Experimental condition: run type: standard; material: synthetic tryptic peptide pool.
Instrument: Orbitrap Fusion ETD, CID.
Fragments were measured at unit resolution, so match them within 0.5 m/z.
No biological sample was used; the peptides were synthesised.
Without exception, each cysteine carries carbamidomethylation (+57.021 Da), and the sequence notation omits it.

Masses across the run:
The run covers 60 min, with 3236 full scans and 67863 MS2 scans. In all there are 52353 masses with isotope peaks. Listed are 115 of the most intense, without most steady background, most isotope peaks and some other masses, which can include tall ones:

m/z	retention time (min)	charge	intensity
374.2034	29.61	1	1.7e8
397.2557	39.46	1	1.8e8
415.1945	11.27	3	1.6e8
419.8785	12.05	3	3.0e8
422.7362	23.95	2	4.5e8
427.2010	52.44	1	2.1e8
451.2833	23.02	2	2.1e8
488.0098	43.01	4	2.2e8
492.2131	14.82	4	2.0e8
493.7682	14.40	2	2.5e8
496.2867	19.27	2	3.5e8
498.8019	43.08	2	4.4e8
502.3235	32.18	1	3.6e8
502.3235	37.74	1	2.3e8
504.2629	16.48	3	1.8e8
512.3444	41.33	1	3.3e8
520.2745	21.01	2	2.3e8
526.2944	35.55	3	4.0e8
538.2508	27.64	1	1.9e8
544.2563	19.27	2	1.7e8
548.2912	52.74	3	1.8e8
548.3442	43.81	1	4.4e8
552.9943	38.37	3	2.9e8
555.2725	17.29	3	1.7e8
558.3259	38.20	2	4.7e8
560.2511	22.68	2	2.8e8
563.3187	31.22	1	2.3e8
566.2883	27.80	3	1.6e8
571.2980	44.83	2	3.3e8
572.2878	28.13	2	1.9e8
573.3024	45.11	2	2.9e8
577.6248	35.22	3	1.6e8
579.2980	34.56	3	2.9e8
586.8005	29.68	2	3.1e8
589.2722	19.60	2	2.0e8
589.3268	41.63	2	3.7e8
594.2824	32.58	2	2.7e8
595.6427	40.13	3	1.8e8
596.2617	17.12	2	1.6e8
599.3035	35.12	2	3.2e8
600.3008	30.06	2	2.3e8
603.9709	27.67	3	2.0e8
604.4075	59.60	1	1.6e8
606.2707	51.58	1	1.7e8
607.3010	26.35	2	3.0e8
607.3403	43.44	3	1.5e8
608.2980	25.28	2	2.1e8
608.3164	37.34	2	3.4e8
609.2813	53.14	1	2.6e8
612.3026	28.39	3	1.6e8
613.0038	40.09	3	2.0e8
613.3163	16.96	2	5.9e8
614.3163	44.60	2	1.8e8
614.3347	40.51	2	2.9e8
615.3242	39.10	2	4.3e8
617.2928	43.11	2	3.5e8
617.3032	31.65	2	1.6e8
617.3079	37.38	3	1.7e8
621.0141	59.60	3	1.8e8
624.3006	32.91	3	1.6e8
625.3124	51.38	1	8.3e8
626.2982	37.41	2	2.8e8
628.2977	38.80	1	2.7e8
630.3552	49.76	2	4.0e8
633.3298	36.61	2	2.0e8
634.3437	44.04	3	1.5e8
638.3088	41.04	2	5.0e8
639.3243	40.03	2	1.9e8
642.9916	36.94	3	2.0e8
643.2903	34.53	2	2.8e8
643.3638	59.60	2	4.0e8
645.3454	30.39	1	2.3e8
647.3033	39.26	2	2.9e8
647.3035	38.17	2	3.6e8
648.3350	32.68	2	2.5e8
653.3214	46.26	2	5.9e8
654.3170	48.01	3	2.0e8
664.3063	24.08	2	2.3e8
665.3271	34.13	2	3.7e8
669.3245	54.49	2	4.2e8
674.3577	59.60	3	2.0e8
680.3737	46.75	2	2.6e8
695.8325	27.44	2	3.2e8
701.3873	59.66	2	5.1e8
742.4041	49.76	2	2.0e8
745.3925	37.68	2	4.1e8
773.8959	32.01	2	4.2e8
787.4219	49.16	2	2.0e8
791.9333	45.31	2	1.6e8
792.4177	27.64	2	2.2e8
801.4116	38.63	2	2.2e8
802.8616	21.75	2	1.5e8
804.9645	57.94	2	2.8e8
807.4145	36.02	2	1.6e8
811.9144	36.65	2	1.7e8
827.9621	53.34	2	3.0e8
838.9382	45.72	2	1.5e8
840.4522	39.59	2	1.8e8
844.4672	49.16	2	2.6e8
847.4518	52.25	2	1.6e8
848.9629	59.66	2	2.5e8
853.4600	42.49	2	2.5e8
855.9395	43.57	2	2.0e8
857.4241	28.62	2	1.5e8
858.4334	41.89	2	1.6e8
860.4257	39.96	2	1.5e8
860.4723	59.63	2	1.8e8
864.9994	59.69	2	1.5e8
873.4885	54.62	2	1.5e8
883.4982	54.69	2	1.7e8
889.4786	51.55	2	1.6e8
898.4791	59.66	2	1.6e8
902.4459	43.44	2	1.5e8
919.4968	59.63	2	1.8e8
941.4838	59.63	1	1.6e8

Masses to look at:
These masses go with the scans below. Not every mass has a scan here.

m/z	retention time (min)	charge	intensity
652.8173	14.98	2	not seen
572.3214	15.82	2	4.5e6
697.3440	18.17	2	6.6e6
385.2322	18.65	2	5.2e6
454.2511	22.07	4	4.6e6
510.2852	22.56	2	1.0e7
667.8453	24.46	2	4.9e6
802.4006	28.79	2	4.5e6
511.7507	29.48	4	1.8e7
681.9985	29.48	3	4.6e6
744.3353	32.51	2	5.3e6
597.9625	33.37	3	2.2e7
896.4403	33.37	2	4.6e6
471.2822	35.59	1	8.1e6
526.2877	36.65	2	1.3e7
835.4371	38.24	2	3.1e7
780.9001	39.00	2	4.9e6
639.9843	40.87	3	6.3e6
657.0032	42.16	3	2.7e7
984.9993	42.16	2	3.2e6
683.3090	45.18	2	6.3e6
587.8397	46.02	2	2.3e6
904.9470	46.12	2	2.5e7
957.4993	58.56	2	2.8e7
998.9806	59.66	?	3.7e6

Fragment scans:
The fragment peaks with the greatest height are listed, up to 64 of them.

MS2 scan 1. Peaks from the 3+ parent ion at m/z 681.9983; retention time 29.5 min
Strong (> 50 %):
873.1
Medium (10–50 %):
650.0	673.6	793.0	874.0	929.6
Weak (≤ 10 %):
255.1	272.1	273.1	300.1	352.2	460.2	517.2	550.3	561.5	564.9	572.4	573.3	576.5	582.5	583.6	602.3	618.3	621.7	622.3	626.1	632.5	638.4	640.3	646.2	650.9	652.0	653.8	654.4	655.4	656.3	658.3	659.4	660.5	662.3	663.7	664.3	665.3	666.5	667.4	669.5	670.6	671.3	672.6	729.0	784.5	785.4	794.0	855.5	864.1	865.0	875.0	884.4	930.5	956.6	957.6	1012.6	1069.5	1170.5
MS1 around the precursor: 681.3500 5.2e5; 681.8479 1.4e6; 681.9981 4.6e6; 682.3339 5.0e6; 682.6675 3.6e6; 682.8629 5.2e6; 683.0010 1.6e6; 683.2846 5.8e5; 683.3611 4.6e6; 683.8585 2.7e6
Best hit: WICQTIVSTNQYTHHR [good, 90%]
Interpreted peaks: a2+ = 272.1 | b2+ = 300.1 | b3+ = 460.2 | y9++ = 572.4 | y14+++ = 582.5 | b10++ = 602.3 | y10++ = 621.7 | y12++ = 729.0 | y13++ = 793.0 | y14++ = 873.1 | y15++ = 929.6

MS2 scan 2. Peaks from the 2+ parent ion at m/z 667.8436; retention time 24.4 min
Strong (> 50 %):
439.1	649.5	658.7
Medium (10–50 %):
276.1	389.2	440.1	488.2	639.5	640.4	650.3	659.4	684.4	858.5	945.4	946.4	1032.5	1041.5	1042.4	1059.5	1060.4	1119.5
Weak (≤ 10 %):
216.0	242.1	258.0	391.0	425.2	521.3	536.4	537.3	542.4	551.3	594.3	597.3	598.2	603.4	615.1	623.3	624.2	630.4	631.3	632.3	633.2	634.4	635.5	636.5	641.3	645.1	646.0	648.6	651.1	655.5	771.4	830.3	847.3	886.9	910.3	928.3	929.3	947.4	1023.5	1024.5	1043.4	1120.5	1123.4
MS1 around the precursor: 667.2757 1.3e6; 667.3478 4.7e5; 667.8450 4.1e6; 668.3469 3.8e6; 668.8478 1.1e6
Best hit: TNSSSSSPVVLKE [firm, 99%]
Interpreted peaks: b2+ = 216.0 | y2-H2O+ = 258.0 | y2+ = 276.1 | y3+ = 389.2 | y4+ = 488.2 | b7-H2O+ = 633.2 | parent-H2O++ = 658.7 | y6+ = 684.4 | y7+ = 771.4 | b9-NH3+ = 830.3 | b9+ = 847.3 | y8+ = 858.5 | b10-H2O+ = 928.3 | y9+ = 945.4 | b10+ = 946.4 | b10+ iso1 = 947.4 | y10+ = 1032.5 | b11-H2O+ = 1041.5 | b11+ = 1059.5 | b11+ iso1 = 1060.4 | y11+ = 1119.5 | y11+ iso1 = 1120.5

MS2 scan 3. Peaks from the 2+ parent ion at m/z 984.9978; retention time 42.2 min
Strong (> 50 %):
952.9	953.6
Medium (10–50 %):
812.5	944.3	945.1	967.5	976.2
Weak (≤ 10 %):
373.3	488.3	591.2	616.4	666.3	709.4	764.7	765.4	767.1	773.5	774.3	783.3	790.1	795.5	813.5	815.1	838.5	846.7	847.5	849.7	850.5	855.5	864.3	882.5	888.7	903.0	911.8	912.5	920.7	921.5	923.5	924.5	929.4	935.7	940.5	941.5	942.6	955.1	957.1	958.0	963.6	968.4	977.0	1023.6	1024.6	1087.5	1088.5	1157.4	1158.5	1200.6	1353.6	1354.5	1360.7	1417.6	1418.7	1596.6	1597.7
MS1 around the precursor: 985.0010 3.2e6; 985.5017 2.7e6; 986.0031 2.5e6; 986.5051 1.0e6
Best hit: EFFQGCIM[Oxidation]QPVKDLLK [firm, 99%]
Interpreted peaks: y3+ = 373.3 | y4+ = 488.3 | b5-H2O+ = 591.2 | y5+ = 616.4 | y12++ = 709.4 | y13++ = 773.5 | y7-NH3+ = 795.5 | y7+ = 812.5 | y7+ iso1 = 813.5 | b7-H2O+ = 864.3 | b7+ = 882.5 | y8-NH3+ = 923.5 | y8-NH3+ iso1 = 924.5 | y8+ = 940.5 | y8+ iso1 = 941.5 | parent-H2O++ = 976.2 | y9+ = 1087.5 | y9+ iso1 = 1088.5 | b9+ = 1157.4 | y10+ = 1200.6 | b11+ = 1353.6 | b11+ iso1 = 1354.5 | y11+ = 1360.7 | y12+ = 1417.6 | b13+ = 1596.6 | b13+ iso1 = 1597.7

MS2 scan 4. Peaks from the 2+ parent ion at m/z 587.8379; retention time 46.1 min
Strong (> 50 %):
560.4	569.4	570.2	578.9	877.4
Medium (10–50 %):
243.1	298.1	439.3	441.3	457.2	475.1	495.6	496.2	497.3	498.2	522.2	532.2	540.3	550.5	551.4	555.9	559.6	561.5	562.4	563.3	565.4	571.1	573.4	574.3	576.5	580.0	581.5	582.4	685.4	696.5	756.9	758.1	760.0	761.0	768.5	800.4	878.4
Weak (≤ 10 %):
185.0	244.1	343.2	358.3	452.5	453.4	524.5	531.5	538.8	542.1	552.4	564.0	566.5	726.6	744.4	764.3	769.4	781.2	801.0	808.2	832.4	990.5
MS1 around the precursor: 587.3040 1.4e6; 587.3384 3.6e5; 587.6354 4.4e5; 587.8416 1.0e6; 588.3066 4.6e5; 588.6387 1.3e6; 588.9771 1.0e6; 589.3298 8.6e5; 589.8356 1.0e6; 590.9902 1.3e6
Best hit: unknown

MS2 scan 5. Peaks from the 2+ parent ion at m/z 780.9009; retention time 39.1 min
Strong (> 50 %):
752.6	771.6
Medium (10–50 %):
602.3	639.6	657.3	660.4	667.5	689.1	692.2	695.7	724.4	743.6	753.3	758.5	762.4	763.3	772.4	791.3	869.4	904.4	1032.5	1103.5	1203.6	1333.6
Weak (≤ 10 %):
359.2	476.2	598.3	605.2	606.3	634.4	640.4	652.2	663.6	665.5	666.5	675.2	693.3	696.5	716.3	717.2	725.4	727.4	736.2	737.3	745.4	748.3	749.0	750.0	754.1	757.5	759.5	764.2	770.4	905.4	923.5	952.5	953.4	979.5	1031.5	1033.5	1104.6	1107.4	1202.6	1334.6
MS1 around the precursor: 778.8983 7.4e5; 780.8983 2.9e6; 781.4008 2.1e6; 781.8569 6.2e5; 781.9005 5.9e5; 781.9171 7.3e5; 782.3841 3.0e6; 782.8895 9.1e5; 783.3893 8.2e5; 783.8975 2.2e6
Best hit: VQMVAQLVSEDVDK [firm, 99%]
Interpreted peaks: b3+ = 359.2 | y4+ = 476.2 | y11++ = 602.3 | y5+ = 605.2 | b6+ = 657.3 | y12++ = 667.5 | y6-NH3+ = 675.2 | y6+ = 692.2 | y6+ iso1 = 693.3 | b7+ = 770.4 | parent-H2O++ = 771.6 | y7+ = 791.3 | b8+ = 869.4 | y8+ = 904.4 | y8+ iso1 = 905.4 | y9+ = 1032.5 | y9+ iso1 = 1033.5 | y10+ = 1103.5 | y10+ iso1 = 1104.6 | y11+ = 1202.6 | y12+ = 1333.6 | y12+ iso1 = 1334.6

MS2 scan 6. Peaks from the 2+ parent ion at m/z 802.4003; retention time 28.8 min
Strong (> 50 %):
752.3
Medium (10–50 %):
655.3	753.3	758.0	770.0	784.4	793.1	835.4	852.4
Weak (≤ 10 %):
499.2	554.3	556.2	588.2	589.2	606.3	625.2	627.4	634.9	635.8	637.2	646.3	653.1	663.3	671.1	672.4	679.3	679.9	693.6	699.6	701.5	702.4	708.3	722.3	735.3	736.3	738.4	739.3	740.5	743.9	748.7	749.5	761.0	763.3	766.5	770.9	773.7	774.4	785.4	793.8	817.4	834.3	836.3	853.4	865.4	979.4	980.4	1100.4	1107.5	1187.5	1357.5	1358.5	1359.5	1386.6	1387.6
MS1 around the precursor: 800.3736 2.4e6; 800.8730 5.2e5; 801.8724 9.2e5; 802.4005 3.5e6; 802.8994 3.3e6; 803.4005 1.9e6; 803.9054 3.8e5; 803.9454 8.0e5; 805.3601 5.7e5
Best hit: FVSYQNIPTHQAQA [firm, 99%]
Interpreted peaks: b5+ = 625.2 | y6-H2O+ = 637.2 | y6+ = 655.3 | y12++ = 679.3 | b6-NH3+ = 722.3 | y7-NH3+ = 735.3 | y7-NH3+ iso1 = 736.3 | b6+ = 739.3 | y7+ = 752.3 | y7+ iso1 = 753.3 | b13++ = 758.0 | parent-H2O++ = 793.1 | b7-H2O+ = 834.3 | b7-NH3+ = 835.4 | b7-NH3+ iso1 = 836.3 | b7+ = 852.4 | b7+ iso1 = 853.4 | y8+ = 865.4 | y9+ = 979.4 | y9+ iso1 = 980.4 | y10+ = 1107.5 | b10+ = 1187.5 | y12+ = 1357.5 | y12+ iso1 = 1358.5 | b12+ = 1386.6 | b12+ iso1 = 1387.6

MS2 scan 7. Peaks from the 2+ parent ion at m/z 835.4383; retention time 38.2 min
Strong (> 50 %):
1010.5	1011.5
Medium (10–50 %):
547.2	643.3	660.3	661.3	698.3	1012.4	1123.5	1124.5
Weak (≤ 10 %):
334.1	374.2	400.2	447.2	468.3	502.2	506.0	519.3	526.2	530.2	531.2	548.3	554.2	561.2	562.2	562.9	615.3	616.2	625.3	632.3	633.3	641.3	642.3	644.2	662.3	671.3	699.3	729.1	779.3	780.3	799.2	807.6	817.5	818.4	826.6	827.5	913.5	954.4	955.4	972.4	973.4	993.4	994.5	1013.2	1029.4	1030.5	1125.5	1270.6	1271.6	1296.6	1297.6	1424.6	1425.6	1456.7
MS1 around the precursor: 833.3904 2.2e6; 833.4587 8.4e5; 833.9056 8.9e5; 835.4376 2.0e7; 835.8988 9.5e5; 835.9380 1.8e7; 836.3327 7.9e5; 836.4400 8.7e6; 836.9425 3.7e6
Best hit: NVDAFLPSQGPGLQAR [firm, 99%]
Interpreted peaks: y3+ = 374.2 | b4+ = 400.2 | y10++ = 506.0 | y5-H2O+ = 526.2 | b5-NH3+ = 530.2 | b5-NH3+ iso1 = 531.2 | b5+ = 547.2 | b5+ iso1 = 548.3 | a6+ = 632.3 | y6+ = 641.3 | b6-NH3+ = 643.3 | b6-NH3+ iso1 = 644.2 | b6+ = 660.3 | b6+ iso1 = 661.3 | y13++ = 671.3 | y7+ = 698.3 | y7+ iso1 = 699.3 | y14++ = 729.1 | parent-H2O++ = 826.6 | y9+ = 913.5 | b9-H2O+ = 954.4 | b9-NH3+ = 955.4 | b9+ = 972.4 | b9+ iso1 = 973.4 | y10-NH3+ = 993.4 | y10-NH3+ iso1 = 994.5 | y10+ = 1010.5 | y10+ iso1 = 1011.5 | b10+ = 1029.4 | b10+ iso1 = 1030.5 | y11+ = 1123.5 | y11+ iso1 = 1124.5 | y12+ = 1270.6 | y12+ iso1 = 1271.6 | b13+ = 1296.6 | b13+ iso1 = 1297.6 | b14+ = 1424.6 | b14+ iso1 = 1425.6

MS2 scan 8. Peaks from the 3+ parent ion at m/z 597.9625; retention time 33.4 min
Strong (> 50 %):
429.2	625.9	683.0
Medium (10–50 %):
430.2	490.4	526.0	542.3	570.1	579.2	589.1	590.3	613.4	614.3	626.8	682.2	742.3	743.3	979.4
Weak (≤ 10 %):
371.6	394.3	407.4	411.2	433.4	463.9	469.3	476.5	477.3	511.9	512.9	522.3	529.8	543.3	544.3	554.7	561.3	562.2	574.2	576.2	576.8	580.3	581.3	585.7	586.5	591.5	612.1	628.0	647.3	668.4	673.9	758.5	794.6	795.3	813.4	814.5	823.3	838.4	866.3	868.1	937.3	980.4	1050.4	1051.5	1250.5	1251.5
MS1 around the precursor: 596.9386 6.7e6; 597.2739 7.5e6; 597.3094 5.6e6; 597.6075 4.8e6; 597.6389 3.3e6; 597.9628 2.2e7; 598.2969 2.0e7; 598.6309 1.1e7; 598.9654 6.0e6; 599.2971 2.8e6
Best hit: YLCHYELAEALPQGK [firm, 99%]
Interpreted peaks: y7++ = 371.6 | y8++ = 407.4 | y4-H2O+ = 411.2 | y4+ = 429.2 | y4+ iso1 = 430.2 | y9++ = 463.9 | b7++ = 490.4 | b8++ = 526.0 | y5+ = 542.3 | y5+ iso1 = 543.3 | b4+ = 574.2 | b9++ = 590.3 | y6+ = 613.4 | y6+ iso1 = 614.3 | b10++ = 625.9 | b11++ = 682.2 | y7+ = 742.3 | y7+ iso1 = 743.3 | y13++ = 758.5 | y8+ = 813.4 | y8+ iso1 = 814.5 | b14++ = 823.3 | b6+ = 866.3 | b7+ = 979.4 | b7+ iso1 = 980.4 | b8+ = 1050.4 | b8+ iso1 = 1051.5 | b10+ = 1250.5 | b10+ iso1 = 1251.5

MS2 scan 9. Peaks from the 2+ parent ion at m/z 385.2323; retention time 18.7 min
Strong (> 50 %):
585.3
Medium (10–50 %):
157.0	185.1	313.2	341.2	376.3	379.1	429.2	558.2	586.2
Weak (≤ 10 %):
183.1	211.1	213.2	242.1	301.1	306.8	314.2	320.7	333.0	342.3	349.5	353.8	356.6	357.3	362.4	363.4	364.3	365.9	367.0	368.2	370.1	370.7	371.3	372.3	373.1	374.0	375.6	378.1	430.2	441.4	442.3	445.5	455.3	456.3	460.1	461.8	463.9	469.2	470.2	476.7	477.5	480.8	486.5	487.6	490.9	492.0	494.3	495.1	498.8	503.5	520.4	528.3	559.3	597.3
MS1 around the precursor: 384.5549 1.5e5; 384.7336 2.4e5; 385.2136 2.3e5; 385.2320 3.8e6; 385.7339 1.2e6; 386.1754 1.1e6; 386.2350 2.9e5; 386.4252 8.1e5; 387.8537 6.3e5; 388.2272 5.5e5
Best hit: AIGVGAPGK [firm, 99%]
Interpreted peaks: a2+ = 157.0 | b2+ = 185.1 | b3+ = 242.1 | y3+ = 301.1 | a4+ = 313.2 | b4+ = 341.2 | y4+ = 372.3 | parent-H2O++ = 376.3 | y5+ = 429.2 | y5+ iso1 = 430.2 | b6+ = 469.2 | b6+ iso1 = 470.2 | y6+ = 528.3 | y7+ = 585.3 | y7+ iso1 = 586.2

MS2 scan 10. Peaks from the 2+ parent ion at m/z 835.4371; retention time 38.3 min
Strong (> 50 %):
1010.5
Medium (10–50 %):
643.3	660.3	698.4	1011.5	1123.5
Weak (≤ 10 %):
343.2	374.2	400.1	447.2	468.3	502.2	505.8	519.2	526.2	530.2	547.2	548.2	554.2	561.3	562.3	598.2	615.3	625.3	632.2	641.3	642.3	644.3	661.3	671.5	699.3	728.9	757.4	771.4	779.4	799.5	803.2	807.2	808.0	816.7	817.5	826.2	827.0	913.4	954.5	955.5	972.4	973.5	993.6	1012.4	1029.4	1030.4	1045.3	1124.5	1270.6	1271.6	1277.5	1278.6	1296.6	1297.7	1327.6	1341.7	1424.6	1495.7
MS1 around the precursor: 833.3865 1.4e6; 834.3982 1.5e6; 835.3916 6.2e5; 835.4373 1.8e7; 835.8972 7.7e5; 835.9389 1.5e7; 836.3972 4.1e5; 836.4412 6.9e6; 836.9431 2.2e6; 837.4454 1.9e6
Same precursor as scan 7 and at about the same time. The peaks in common include that scan's b14+, y3+, y6+, y7+, y10+, y11+, y12+ and y14++.
Best hit: NVDAFLPSQGPGLQAR [firm, 99%]
Interpreted peaks: y3+ = 374.2 | b4+ = 400.1 | y5-H2O+ = 526.2 | b5-NH3+ = 530.2 | b5+ = 547.2 | b5+ iso1 = 548.2 | a6+ = 632.2 | y6+ = 641.3 | b6-NH3+ = 643.3 | b6-NH3+ iso1 = 644.3 | b6+ = 660.3 | b6+ iso1 = 661.3 | y7+ = 698.4 | y7+ iso1 = 699.3 | y14++ = 728.9 | b9+ = 972.4 | b9+ iso1 = 973.5 | y10+ = 1010.5 | b10+ = 1029.4 | b10+ iso1 = 1030.4 | y11+ = 1123.5 | y11+ iso1 = 1124.5 | y12+ = 1270.6 | y12+ iso1 = 1271.6 | b13+ = 1296.6 | b13+ iso1 = 1297.7 | b14+ = 1424.6 | b15+ = 1495.7

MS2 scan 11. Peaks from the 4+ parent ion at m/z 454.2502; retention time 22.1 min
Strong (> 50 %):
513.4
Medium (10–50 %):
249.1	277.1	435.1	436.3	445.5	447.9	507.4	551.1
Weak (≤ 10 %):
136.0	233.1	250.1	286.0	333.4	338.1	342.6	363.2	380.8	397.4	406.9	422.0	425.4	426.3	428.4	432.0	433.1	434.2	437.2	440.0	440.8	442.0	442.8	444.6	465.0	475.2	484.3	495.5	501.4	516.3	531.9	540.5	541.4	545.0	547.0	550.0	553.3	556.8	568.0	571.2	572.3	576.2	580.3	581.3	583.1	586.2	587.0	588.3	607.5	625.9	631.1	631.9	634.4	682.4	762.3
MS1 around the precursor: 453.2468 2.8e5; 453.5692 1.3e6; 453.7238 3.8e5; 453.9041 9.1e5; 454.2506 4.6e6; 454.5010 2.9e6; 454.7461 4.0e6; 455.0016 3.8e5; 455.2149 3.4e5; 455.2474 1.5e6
Best hit: unidentified

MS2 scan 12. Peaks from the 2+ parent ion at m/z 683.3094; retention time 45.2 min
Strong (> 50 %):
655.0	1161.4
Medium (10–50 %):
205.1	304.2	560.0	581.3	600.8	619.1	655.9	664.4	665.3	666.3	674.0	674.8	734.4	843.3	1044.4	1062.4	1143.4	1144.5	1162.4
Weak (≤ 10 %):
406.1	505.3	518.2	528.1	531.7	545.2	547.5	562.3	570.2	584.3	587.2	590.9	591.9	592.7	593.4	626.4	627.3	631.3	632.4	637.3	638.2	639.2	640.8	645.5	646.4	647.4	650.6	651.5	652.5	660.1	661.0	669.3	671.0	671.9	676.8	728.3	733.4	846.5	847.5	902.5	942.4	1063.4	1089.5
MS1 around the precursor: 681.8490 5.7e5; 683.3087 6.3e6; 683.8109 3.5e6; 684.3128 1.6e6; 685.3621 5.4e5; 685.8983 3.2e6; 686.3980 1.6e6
Best hit: EFFVDEHSAVW [firm, 99%]
Interpreted peaks: y1+ = 205.1 | y2+ = 304.2 | b3-H2O+ = 406.1 | b4-H2O+ = 505.3 | y9++ = 545.2 | b10++ or y5-H2O+ = 581.3 | y10++ = 619.1 | b5+ = 638.2 | parent-H2O++ = 674.0 | y6+ = 728.3 | y7+ = 843.3 | y8+ = 942.4 | b9-H2O+ = 1044.4 | b9+ = 1062.4 | b9+ iso1 = 1063.4 | y9+ = 1089.5 | b10-H2O+ = 1143.4 | b10-H2O+ iso1 = 1144.5 | b10+ = 1161.4 | b10+ iso1 = 1162.4

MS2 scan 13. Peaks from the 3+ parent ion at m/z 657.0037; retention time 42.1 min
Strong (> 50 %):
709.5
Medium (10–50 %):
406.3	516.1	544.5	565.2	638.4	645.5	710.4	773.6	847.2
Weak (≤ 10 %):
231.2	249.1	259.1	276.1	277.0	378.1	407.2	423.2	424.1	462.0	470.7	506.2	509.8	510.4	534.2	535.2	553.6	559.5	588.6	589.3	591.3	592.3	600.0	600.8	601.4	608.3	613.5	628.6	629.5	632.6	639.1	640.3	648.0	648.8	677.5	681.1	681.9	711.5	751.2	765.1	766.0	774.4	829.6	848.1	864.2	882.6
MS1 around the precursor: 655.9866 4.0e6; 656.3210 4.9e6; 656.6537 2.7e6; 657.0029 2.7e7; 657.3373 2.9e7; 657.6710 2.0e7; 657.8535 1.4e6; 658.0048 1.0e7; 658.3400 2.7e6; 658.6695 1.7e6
Best hit: EFFQGCIM[Oxidation]QPVKDLLK [firm, 99%]
Interpreted peaks: b3-H2O+ = 406.3 | b3-H2O+ iso1 = 407.2 | y13+++ = 516.1 | b4-H2O+ = 534.2 | y9++ = 544.5 | y14+++ = 565.2 | b5-H2O+ = 591.3 | y10++ = 600.8 | y11++ = 681.1 | y12++ = 709.5 | y13++ = 773.6 | y14++ = 847.2

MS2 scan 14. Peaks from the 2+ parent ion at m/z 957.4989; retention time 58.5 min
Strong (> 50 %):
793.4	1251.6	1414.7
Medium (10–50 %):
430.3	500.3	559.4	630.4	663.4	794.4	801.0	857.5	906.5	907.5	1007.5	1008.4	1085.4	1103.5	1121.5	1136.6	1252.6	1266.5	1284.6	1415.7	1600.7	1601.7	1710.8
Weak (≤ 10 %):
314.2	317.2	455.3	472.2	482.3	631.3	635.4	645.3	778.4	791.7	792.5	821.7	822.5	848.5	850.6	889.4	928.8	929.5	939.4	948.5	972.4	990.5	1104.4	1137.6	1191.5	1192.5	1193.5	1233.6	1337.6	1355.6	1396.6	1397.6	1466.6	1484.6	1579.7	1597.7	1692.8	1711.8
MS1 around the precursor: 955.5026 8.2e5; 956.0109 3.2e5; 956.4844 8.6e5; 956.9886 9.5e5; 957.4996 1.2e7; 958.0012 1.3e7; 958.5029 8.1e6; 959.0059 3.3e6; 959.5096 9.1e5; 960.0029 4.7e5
Best hit: SLLWYDETLYAELLGK [firm, 99%]
Interpreted peaks: b3+ = 314.2 | y3+ = 317.2 | y4+ = 430.3 | a4+ = 472.2 | b4-H2O+ = 482.3 | b4+ = 500.3 | y5+ = 559.4 | y6+ = 630.4 | y6+ iso1 = 631.3 | a5+ = 635.4 | b5-H2O+ = 645.3 | b5+ = 663.4 | b6+ = 778.4 | y7+ = 793.4 | y7+ iso1 = 794.4 | y13++ = 801.0 | y14-H2O++ = 848.5 | y14++ = 857.5 | y8+ = 906.5 | parent-H2O++ = 948.5 | y9+ = 1007.5 | b9-H2O+ = 1103.5 | b9-H2O+ iso1 = 1104.4 | b9+ = 1121.5 | y10+ = 1136.6 | y10+ iso1 = 1137.6 | y11-H2O+ = 1233.6 | y11+ = 1251.6 | y11+ iso1 = 1252.6 | b10-H2O+ = 1266.5 | b10+ = 1284.6 | b11-H2O+ = 1337.6 | b11+ = 1355.6 | y12-H2O+ = 1396.6 | y12+ = 1414.7 | y12+ iso1 = 1415.7 | b12-H2O+ = 1466.6 | b12+ = 1484.6 | b13-H2O+ = 1579.7 | b13+ = 1597.7 | y13+ = 1600.7 | y13+ iso1 = 1601.7 | b14-H2O+ = 1692.8 | b14+ = 1710.8 | b14+ iso1 = 1711.8

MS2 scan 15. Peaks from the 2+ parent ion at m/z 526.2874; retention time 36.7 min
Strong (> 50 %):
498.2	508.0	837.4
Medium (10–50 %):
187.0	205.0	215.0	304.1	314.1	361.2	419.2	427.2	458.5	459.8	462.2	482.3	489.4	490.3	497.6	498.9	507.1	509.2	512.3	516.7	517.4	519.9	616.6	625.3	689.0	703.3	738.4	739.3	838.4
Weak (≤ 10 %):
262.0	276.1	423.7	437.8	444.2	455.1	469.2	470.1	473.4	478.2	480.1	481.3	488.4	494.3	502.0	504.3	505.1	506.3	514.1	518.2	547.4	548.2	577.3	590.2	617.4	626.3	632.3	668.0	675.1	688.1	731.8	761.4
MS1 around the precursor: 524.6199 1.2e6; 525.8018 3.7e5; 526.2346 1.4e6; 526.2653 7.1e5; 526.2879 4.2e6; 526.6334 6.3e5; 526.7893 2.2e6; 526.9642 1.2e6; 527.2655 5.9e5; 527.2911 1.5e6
Best hit: DVVLYSLDK [firm, 99%]
Interpreted peaks: a2+ = 187.0 | b2+ = 215.0 | y2+ = 262.0 | b3+ = 314.1 | y7++ = 419.2 | b4+ = 427.2 | y4-H2O+ = 444.2 | y4+ = 462.2 | parent-H2O++ = 517.4 | b5+ = 590.2 | y5+ = 625.3 | y5+ iso1 = 626.3 | y6+ = 738.4 | y6+ iso1 = 739.3 | y7+ = 837.4 | y7+ iso1 = 838.4

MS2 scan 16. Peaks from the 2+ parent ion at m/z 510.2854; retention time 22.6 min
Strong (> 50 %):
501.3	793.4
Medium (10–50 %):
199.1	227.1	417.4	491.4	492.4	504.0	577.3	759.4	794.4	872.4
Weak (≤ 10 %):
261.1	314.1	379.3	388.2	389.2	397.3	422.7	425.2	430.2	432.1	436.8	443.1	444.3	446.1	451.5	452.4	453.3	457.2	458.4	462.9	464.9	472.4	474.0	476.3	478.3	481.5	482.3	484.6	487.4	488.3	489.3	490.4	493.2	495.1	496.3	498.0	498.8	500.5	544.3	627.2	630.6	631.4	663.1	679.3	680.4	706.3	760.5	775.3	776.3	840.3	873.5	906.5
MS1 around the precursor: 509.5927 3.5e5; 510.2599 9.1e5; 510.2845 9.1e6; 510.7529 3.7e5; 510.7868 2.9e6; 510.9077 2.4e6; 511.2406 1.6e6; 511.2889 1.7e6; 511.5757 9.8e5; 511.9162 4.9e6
Best hit: IISETSKIE [firm, 99%]
Interpreted peaks: a2+ = 199.1 | b2+ = 227.1 | y2+ = 261.1 | b3+ = 314.1 | y3+ = 389.2 | b4-H2O+ = 425.2 | b4+ = 443.1 | y4+ = 476.3 | parent-H2O++ = 501.3 | b5+ = 544.3 | y5+ = 577.3 | b6+ = 631.4 | y6+ = 706.3 | b7+ = 759.4 | b7+ iso1 = 760.5 | y7-H2O+ = 775.3 | y7+ = 793.4 | y7+ iso1 = 794.4 | b8+ = 872.4 | b8+ iso1 = 873.5 | y8+ = 906.5

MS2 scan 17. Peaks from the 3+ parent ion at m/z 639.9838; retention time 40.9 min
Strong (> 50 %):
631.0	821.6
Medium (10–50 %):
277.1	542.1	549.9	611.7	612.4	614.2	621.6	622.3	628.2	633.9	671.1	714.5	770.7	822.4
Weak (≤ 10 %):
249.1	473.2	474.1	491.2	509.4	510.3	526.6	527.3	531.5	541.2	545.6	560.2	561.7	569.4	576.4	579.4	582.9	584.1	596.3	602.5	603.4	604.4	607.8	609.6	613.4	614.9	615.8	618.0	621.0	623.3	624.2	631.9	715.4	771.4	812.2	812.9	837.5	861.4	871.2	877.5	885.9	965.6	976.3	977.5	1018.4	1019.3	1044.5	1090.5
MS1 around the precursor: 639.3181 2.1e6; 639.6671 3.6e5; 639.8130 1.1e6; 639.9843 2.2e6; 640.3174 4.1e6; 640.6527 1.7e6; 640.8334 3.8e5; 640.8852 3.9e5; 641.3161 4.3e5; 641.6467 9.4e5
Best hit: FETLSLEAQLHLDCNK [firm, 99%]
Interpreted peaks: a2+ = 249.1 | b2+ = 277.1 | b4-H2O+ = 473.2 | b4+ = 491.2 | y14-H2O+++ = 542.1 | y9++ = 549.9 | y10++ = 614.2 | parent-H2O+++ = 633.9 | y11++ = 671.1 | y12++ = 714.5 | y13++ = 770.7 | y14++ = 821.6

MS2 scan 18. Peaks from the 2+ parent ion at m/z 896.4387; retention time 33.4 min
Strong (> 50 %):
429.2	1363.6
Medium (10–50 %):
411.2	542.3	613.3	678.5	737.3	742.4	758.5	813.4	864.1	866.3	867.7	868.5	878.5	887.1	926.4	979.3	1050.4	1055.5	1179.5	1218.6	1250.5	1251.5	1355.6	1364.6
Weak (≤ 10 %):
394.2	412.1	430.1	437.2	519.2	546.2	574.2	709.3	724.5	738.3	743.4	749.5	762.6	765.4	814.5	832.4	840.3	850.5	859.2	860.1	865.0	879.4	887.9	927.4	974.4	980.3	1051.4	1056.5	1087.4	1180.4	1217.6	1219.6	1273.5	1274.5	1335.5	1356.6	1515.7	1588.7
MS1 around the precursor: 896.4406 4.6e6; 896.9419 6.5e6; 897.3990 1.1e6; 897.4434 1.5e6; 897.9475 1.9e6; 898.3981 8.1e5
Same neutral mass as scan 8, in a different charge state and at about the same time. Shared peaks include that scan's b8+, b10+, y4+, y5+, y6+, y7+, y8+ and y13++.
Best hit: YLCHYELAEALPQGK [firm, 99%]
Interpreted peaks: y4-H2O+ = 411.2 | y4+ = 429.2 | y4+ iso1 = 430.1 | b3+ = 437.2 | y10-H2O++ = 519.2 | y5+ = 542.3 | a4+ = 546.2 | b4+ = 574.2 | y6+ = 613.3 | y12++ = 678.5 | a5+ = 709.3 | y7-H2O+ = 724.5 | b5+ = 737.3 | b5+ iso1 = 738.3 | y7+ = 742.4 | y7+ iso1 = 743.4 | y13++ = 758.5 | y8+ = 813.4 | y8+ iso1 = 814.5 | b6+ = 866.3 | parent-H2O++ = 887.1 | y9+ = 926.4 | y9+ iso1 = 927.4 | b7+ = 979.3 | b7+ iso1 = 980.3 | b8+ = 1050.4 | b8+ iso1 = 1051.4 | y10+ = 1055.5 | y10+ iso1 = 1056.5 | b9+ = 1179.5 | b9+ iso1 = 1180.4 | y11+ = 1218.6 | y11+ iso1 = 1219.6 | b10+ = 1250.5 | b10+ iso1 = 1251.5 | a11+ = 1335.5 | y12+ = 1355.6 | y12+ iso1 = 1356.6 | b11+ = 1363.6 | b11+ iso1 = 1364.6 | y13+ = 1515.7 | b13+ = 1588.7

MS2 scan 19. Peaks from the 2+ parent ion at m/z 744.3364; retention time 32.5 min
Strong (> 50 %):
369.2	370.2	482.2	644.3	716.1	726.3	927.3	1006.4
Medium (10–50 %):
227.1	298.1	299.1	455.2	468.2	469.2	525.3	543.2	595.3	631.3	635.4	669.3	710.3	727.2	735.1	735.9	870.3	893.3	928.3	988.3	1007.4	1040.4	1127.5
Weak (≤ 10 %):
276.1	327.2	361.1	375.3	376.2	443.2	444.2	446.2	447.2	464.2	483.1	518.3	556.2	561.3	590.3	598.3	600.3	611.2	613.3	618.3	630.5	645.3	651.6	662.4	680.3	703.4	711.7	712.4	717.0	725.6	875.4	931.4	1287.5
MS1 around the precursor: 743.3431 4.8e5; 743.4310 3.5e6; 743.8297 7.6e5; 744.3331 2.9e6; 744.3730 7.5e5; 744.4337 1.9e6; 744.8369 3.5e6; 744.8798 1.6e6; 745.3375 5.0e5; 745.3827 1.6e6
Best hit: SICSLGCDLPQTH [firm, 99%]
Interpreted peaks: b3+ = 361.1 | y8-H2O++ = 455.2 | y4+ = 482.2 | y4+ iso1 = 483.1 | b5-H2O+ = 543.2 | b5+ = 561.3 | a6+ = 590.3 | y5+ = 595.3 | b6-H2O+ = 600.3 | b6+ = 618.3 | y11-H2O++ = 635.4 | y11++ = 644.3 | y6+ = 710.3 | parent-H2O++ = 735.1 | y7+ = 870.3 | b8-H2O+ = 875.4 | b8+ = 893.3 | y8+ = 927.3 | y8+ iso1 = 928.3 | b9-H2O+ = 988.3 | b9+ = 1006.4 | b9+ iso1 = 1007.4 | y9+ = 1040.4 | y10+ = 1127.5 | y11+ = 1287.5

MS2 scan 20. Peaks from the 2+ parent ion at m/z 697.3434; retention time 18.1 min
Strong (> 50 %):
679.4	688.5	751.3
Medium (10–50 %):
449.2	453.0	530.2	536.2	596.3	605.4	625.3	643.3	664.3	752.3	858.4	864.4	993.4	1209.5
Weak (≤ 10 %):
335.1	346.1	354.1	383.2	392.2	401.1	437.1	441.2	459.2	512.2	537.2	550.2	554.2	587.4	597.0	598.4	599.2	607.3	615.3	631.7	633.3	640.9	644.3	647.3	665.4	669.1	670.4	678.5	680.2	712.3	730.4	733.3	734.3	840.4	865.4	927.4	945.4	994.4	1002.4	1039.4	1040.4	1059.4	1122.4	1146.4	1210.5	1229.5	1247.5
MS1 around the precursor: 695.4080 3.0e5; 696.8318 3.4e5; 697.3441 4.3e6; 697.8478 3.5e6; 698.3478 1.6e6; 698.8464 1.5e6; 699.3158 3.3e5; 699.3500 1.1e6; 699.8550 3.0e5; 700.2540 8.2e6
Best hit: LASEELSQSGGSTK [firm, 99%]
Interpreted peaks: y3+ = 335.1 | b4-H2O+ = 383.2 | y4+ = 392.2 | b4+ = 401.1 | y5+ = 449.2 | b5-H2O+ = 512.2 | b5+ = 530.2 | y6+ = 536.2 | y6+ iso1 = 537.2 | y12-H2O++ = 596.3 | y12++ = 605.4 | a6+ = 615.3 | b6-H2O+ = 625.3 | b6+ = 643.3 | b6+ iso1 = 644.3 | y7-NH3+ = 647.3 | y7+ = 664.3 | y7+ iso1 = 665.4 | parent-H2O++ = 688.5 | b7-H2O+ = 712.3 | b7+ = 730.4 | y8-H2O+ = 733.3 | y8+ = 751.3 | y8+ iso1 = 752.3 | b8-H2O+ = 840.4 | b8+ = 858.4 | y9+ = 864.4 | y9+ iso1 = 865.4 | b9-H2O+ = 927.4 | b9+ = 945.4 | y10+ = 993.4 | y10+ iso1 = 994.4 | b10+ = 1002.4 | b11+ = 1059.4 | y11+ = 1122.4 | b12+ = 1146.4 | y12+ = 1209.5 | y12+ iso1 = 1210.5 | b13-H2O+ = 1229.5 | b13+ = 1247.5

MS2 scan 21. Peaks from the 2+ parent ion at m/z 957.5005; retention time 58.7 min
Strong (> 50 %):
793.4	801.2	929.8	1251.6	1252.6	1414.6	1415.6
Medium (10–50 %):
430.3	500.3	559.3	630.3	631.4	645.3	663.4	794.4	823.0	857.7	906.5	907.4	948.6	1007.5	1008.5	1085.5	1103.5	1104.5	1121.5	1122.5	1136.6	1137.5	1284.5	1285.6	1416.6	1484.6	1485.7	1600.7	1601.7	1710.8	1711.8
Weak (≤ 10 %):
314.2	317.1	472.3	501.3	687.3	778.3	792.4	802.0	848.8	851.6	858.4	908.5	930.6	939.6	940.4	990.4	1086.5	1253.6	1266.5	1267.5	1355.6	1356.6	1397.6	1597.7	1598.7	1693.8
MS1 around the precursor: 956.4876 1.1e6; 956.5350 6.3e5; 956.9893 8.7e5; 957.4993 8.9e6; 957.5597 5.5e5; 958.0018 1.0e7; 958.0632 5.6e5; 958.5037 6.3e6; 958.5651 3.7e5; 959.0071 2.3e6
The same precursor as scan 14 and at about the same time. The peaks in common include that scan's y8+, y9+, y10+, y11+, y12+, y13+, y13++ and y14++.
Best hit: SLLWYDETLYAELLGK [firm, 99%]
Interpreted peaks: b3+ = 314.2 | y3+ = 317.1 | y4+ = 430.3 | a4+ = 472.3 | b4+ = 500.3 | b4+ iso1 = 501.3 | y5+ = 559.3 | y6+ = 630.3 | y6+ iso1 = 631.4 | b5-H2O+ = 645.3 | b5+ = 663.4 | b6+ = 778.3 | y7+ = 793.4 | y7+ iso1 = 794.4 | y13++ = 801.2 | y14++ = 857.7 | y8+ = 906.5 | b7+ = 907.4 | b7+ iso1 = 908.5 | parent-H2O++ = 948.6 | b8-H2O+ = 990.4 | y9+ = 1007.5 | b9-H2O+ = 1103.5 | b9-H2O+ iso1 = 1104.5 | b9+ = 1121.5 | b9+ iso1 = 1122.5 | y10+ = 1136.6 | y10+ iso1 = 1137.5 | y11+ = 1251.6 | y11+ iso1 = 1252.6 | b10-H2O+ = 1266.5 | b10+ = 1284.5 | b10+ iso1 = 1285.6 | b11+ = 1355.6 | b11+ iso1 = 1356.6 | y12-NH3+ = 1397.6 | y12+ = 1414.6 | y12+ iso1 = 1415.6 | b12+ = 1484.6 | b12+ iso1 = 1485.7 | b13+ = 1597.7 | b13+ iso1 = 1598.7 | y13+ = 1600.7 | y13+ iso1 = 1601.7 | b14+ = 1710.8 | b14+ iso1 = 1711.8

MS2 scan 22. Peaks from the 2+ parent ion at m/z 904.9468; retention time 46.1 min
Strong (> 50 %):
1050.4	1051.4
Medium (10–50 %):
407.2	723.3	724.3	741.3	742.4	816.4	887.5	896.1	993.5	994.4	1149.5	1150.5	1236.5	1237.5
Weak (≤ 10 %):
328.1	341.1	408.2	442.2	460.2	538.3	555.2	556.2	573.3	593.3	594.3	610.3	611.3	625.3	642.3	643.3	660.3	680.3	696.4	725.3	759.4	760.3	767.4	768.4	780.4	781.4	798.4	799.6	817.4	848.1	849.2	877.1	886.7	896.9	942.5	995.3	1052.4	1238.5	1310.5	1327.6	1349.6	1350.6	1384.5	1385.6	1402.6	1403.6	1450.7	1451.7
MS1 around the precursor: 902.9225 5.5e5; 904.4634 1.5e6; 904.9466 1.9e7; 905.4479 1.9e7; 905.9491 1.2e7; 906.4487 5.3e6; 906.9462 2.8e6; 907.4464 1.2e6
Best hit: NPFTLSVGPESSWPYK [firm, 99%]
Interpreted peaks: b3-H2O+ = 341.1 | y3+ = 407.2 | y3+ iso1 = 408.2 | b4-H2O+ = 442.2 | b4+ = 460.2 | b5-H2O+ = 555.2 | b5+ = 573.3 | y4+ = 593.3 | y4+ iso1 = 594.3 | b6-H2O+ = 642.3 | b6+ = 660.3 | y5+ = 680.3 | b7-H2O+ = 741.3 | b7-H2O+ iso1 = 742.4 | b7+ = 759.4 | b7+ iso1 = 760.3 | y6+ = 767.4 | y6+ iso1 = 768.4 | b8-H2O+ = 798.4 | y14++ = 799.6 | b8+ = 816.4 | b8+ iso1 = 817.4 | y15++ = 848.1 | parent-H2O++ = 896.1 | y8+ = 993.5 | y8+ iso1 = 994.4 | y9+ = 1050.4 | y9+ iso1 = 1051.4 | y10+ = 1149.5 | y10+ iso1 = 1150.5 | y11+ = 1236.5 | y11+ iso1 = 1237.5 | y12+ = 1349.6 | y12+ iso1 = 1350.6 | b13-H2O+ = 1384.5 | b13+ = 1402.6 | b13+ iso1 = 1403.6 | y13+ = 1450.7 | y13+ iso1 = 1451.7

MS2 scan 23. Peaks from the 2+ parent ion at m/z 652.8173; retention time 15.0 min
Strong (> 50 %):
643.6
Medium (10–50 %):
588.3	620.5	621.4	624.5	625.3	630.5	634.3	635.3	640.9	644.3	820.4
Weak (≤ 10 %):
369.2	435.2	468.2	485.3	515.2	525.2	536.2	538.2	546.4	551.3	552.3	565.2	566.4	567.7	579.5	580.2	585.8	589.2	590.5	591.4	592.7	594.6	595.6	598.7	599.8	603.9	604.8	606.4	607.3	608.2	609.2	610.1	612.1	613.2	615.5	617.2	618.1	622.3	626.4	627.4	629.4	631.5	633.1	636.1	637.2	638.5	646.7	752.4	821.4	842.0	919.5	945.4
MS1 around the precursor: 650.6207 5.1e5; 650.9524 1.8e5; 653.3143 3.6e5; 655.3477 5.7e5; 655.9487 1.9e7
Best hit: QEQVGQVTCQK [firm, 99%]
Interpreted peaks: b3-NH3+ = 369.2 | y3+ = 435.2 | b4-NH3+ = 468.2 | b4+ = 485.3 | b5-NH3+ = 525.2 | y4+ = 536.2 | y5+ = 635.3 | y5+ iso1 = 636.1 | parent-H2O++ = 643.6 | b7-NH3+ = 752.4 | y7+ = 820.4 | y7+ iso1 = 821.4 | y8+ = 919.5

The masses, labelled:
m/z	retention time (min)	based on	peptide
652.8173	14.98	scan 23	QEQVGQVTCQK
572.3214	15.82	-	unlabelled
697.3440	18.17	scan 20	LASEELSQSGGSTK
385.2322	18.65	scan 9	AIGVGAPGK
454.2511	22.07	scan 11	unlabelled
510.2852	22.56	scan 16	IISETSKIE
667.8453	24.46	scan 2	TNSSSSSPVVLKE
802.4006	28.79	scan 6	FVSYQNIPTHQAQA
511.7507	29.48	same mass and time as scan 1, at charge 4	WICQTIVSTNQYTHHR
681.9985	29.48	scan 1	WICQTIVSTNQYTHHR
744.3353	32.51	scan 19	SICSLGCDLPQTH
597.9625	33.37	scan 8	YLCHYELAEALPQGK
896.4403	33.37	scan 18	YLCHYELAEALPQGK
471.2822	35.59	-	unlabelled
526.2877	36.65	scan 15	DVVLYSLDK
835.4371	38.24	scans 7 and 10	NVDAFLPSQGPGLQAR
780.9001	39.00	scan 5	VQMVAQLVSEDVDK
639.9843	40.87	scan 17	FETLSLEAQLHLDCNK
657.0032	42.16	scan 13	EFFQGCIM[Oxidation]QPVKDLLK
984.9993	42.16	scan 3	EFFQGCIM[Oxidation]QPVKDLLK
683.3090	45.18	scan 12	EFFVDEHSAVW
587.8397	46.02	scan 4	unlabelled
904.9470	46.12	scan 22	NPFTLSVGPESSWPYK
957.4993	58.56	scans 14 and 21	SLLWYDETLYAELLGK
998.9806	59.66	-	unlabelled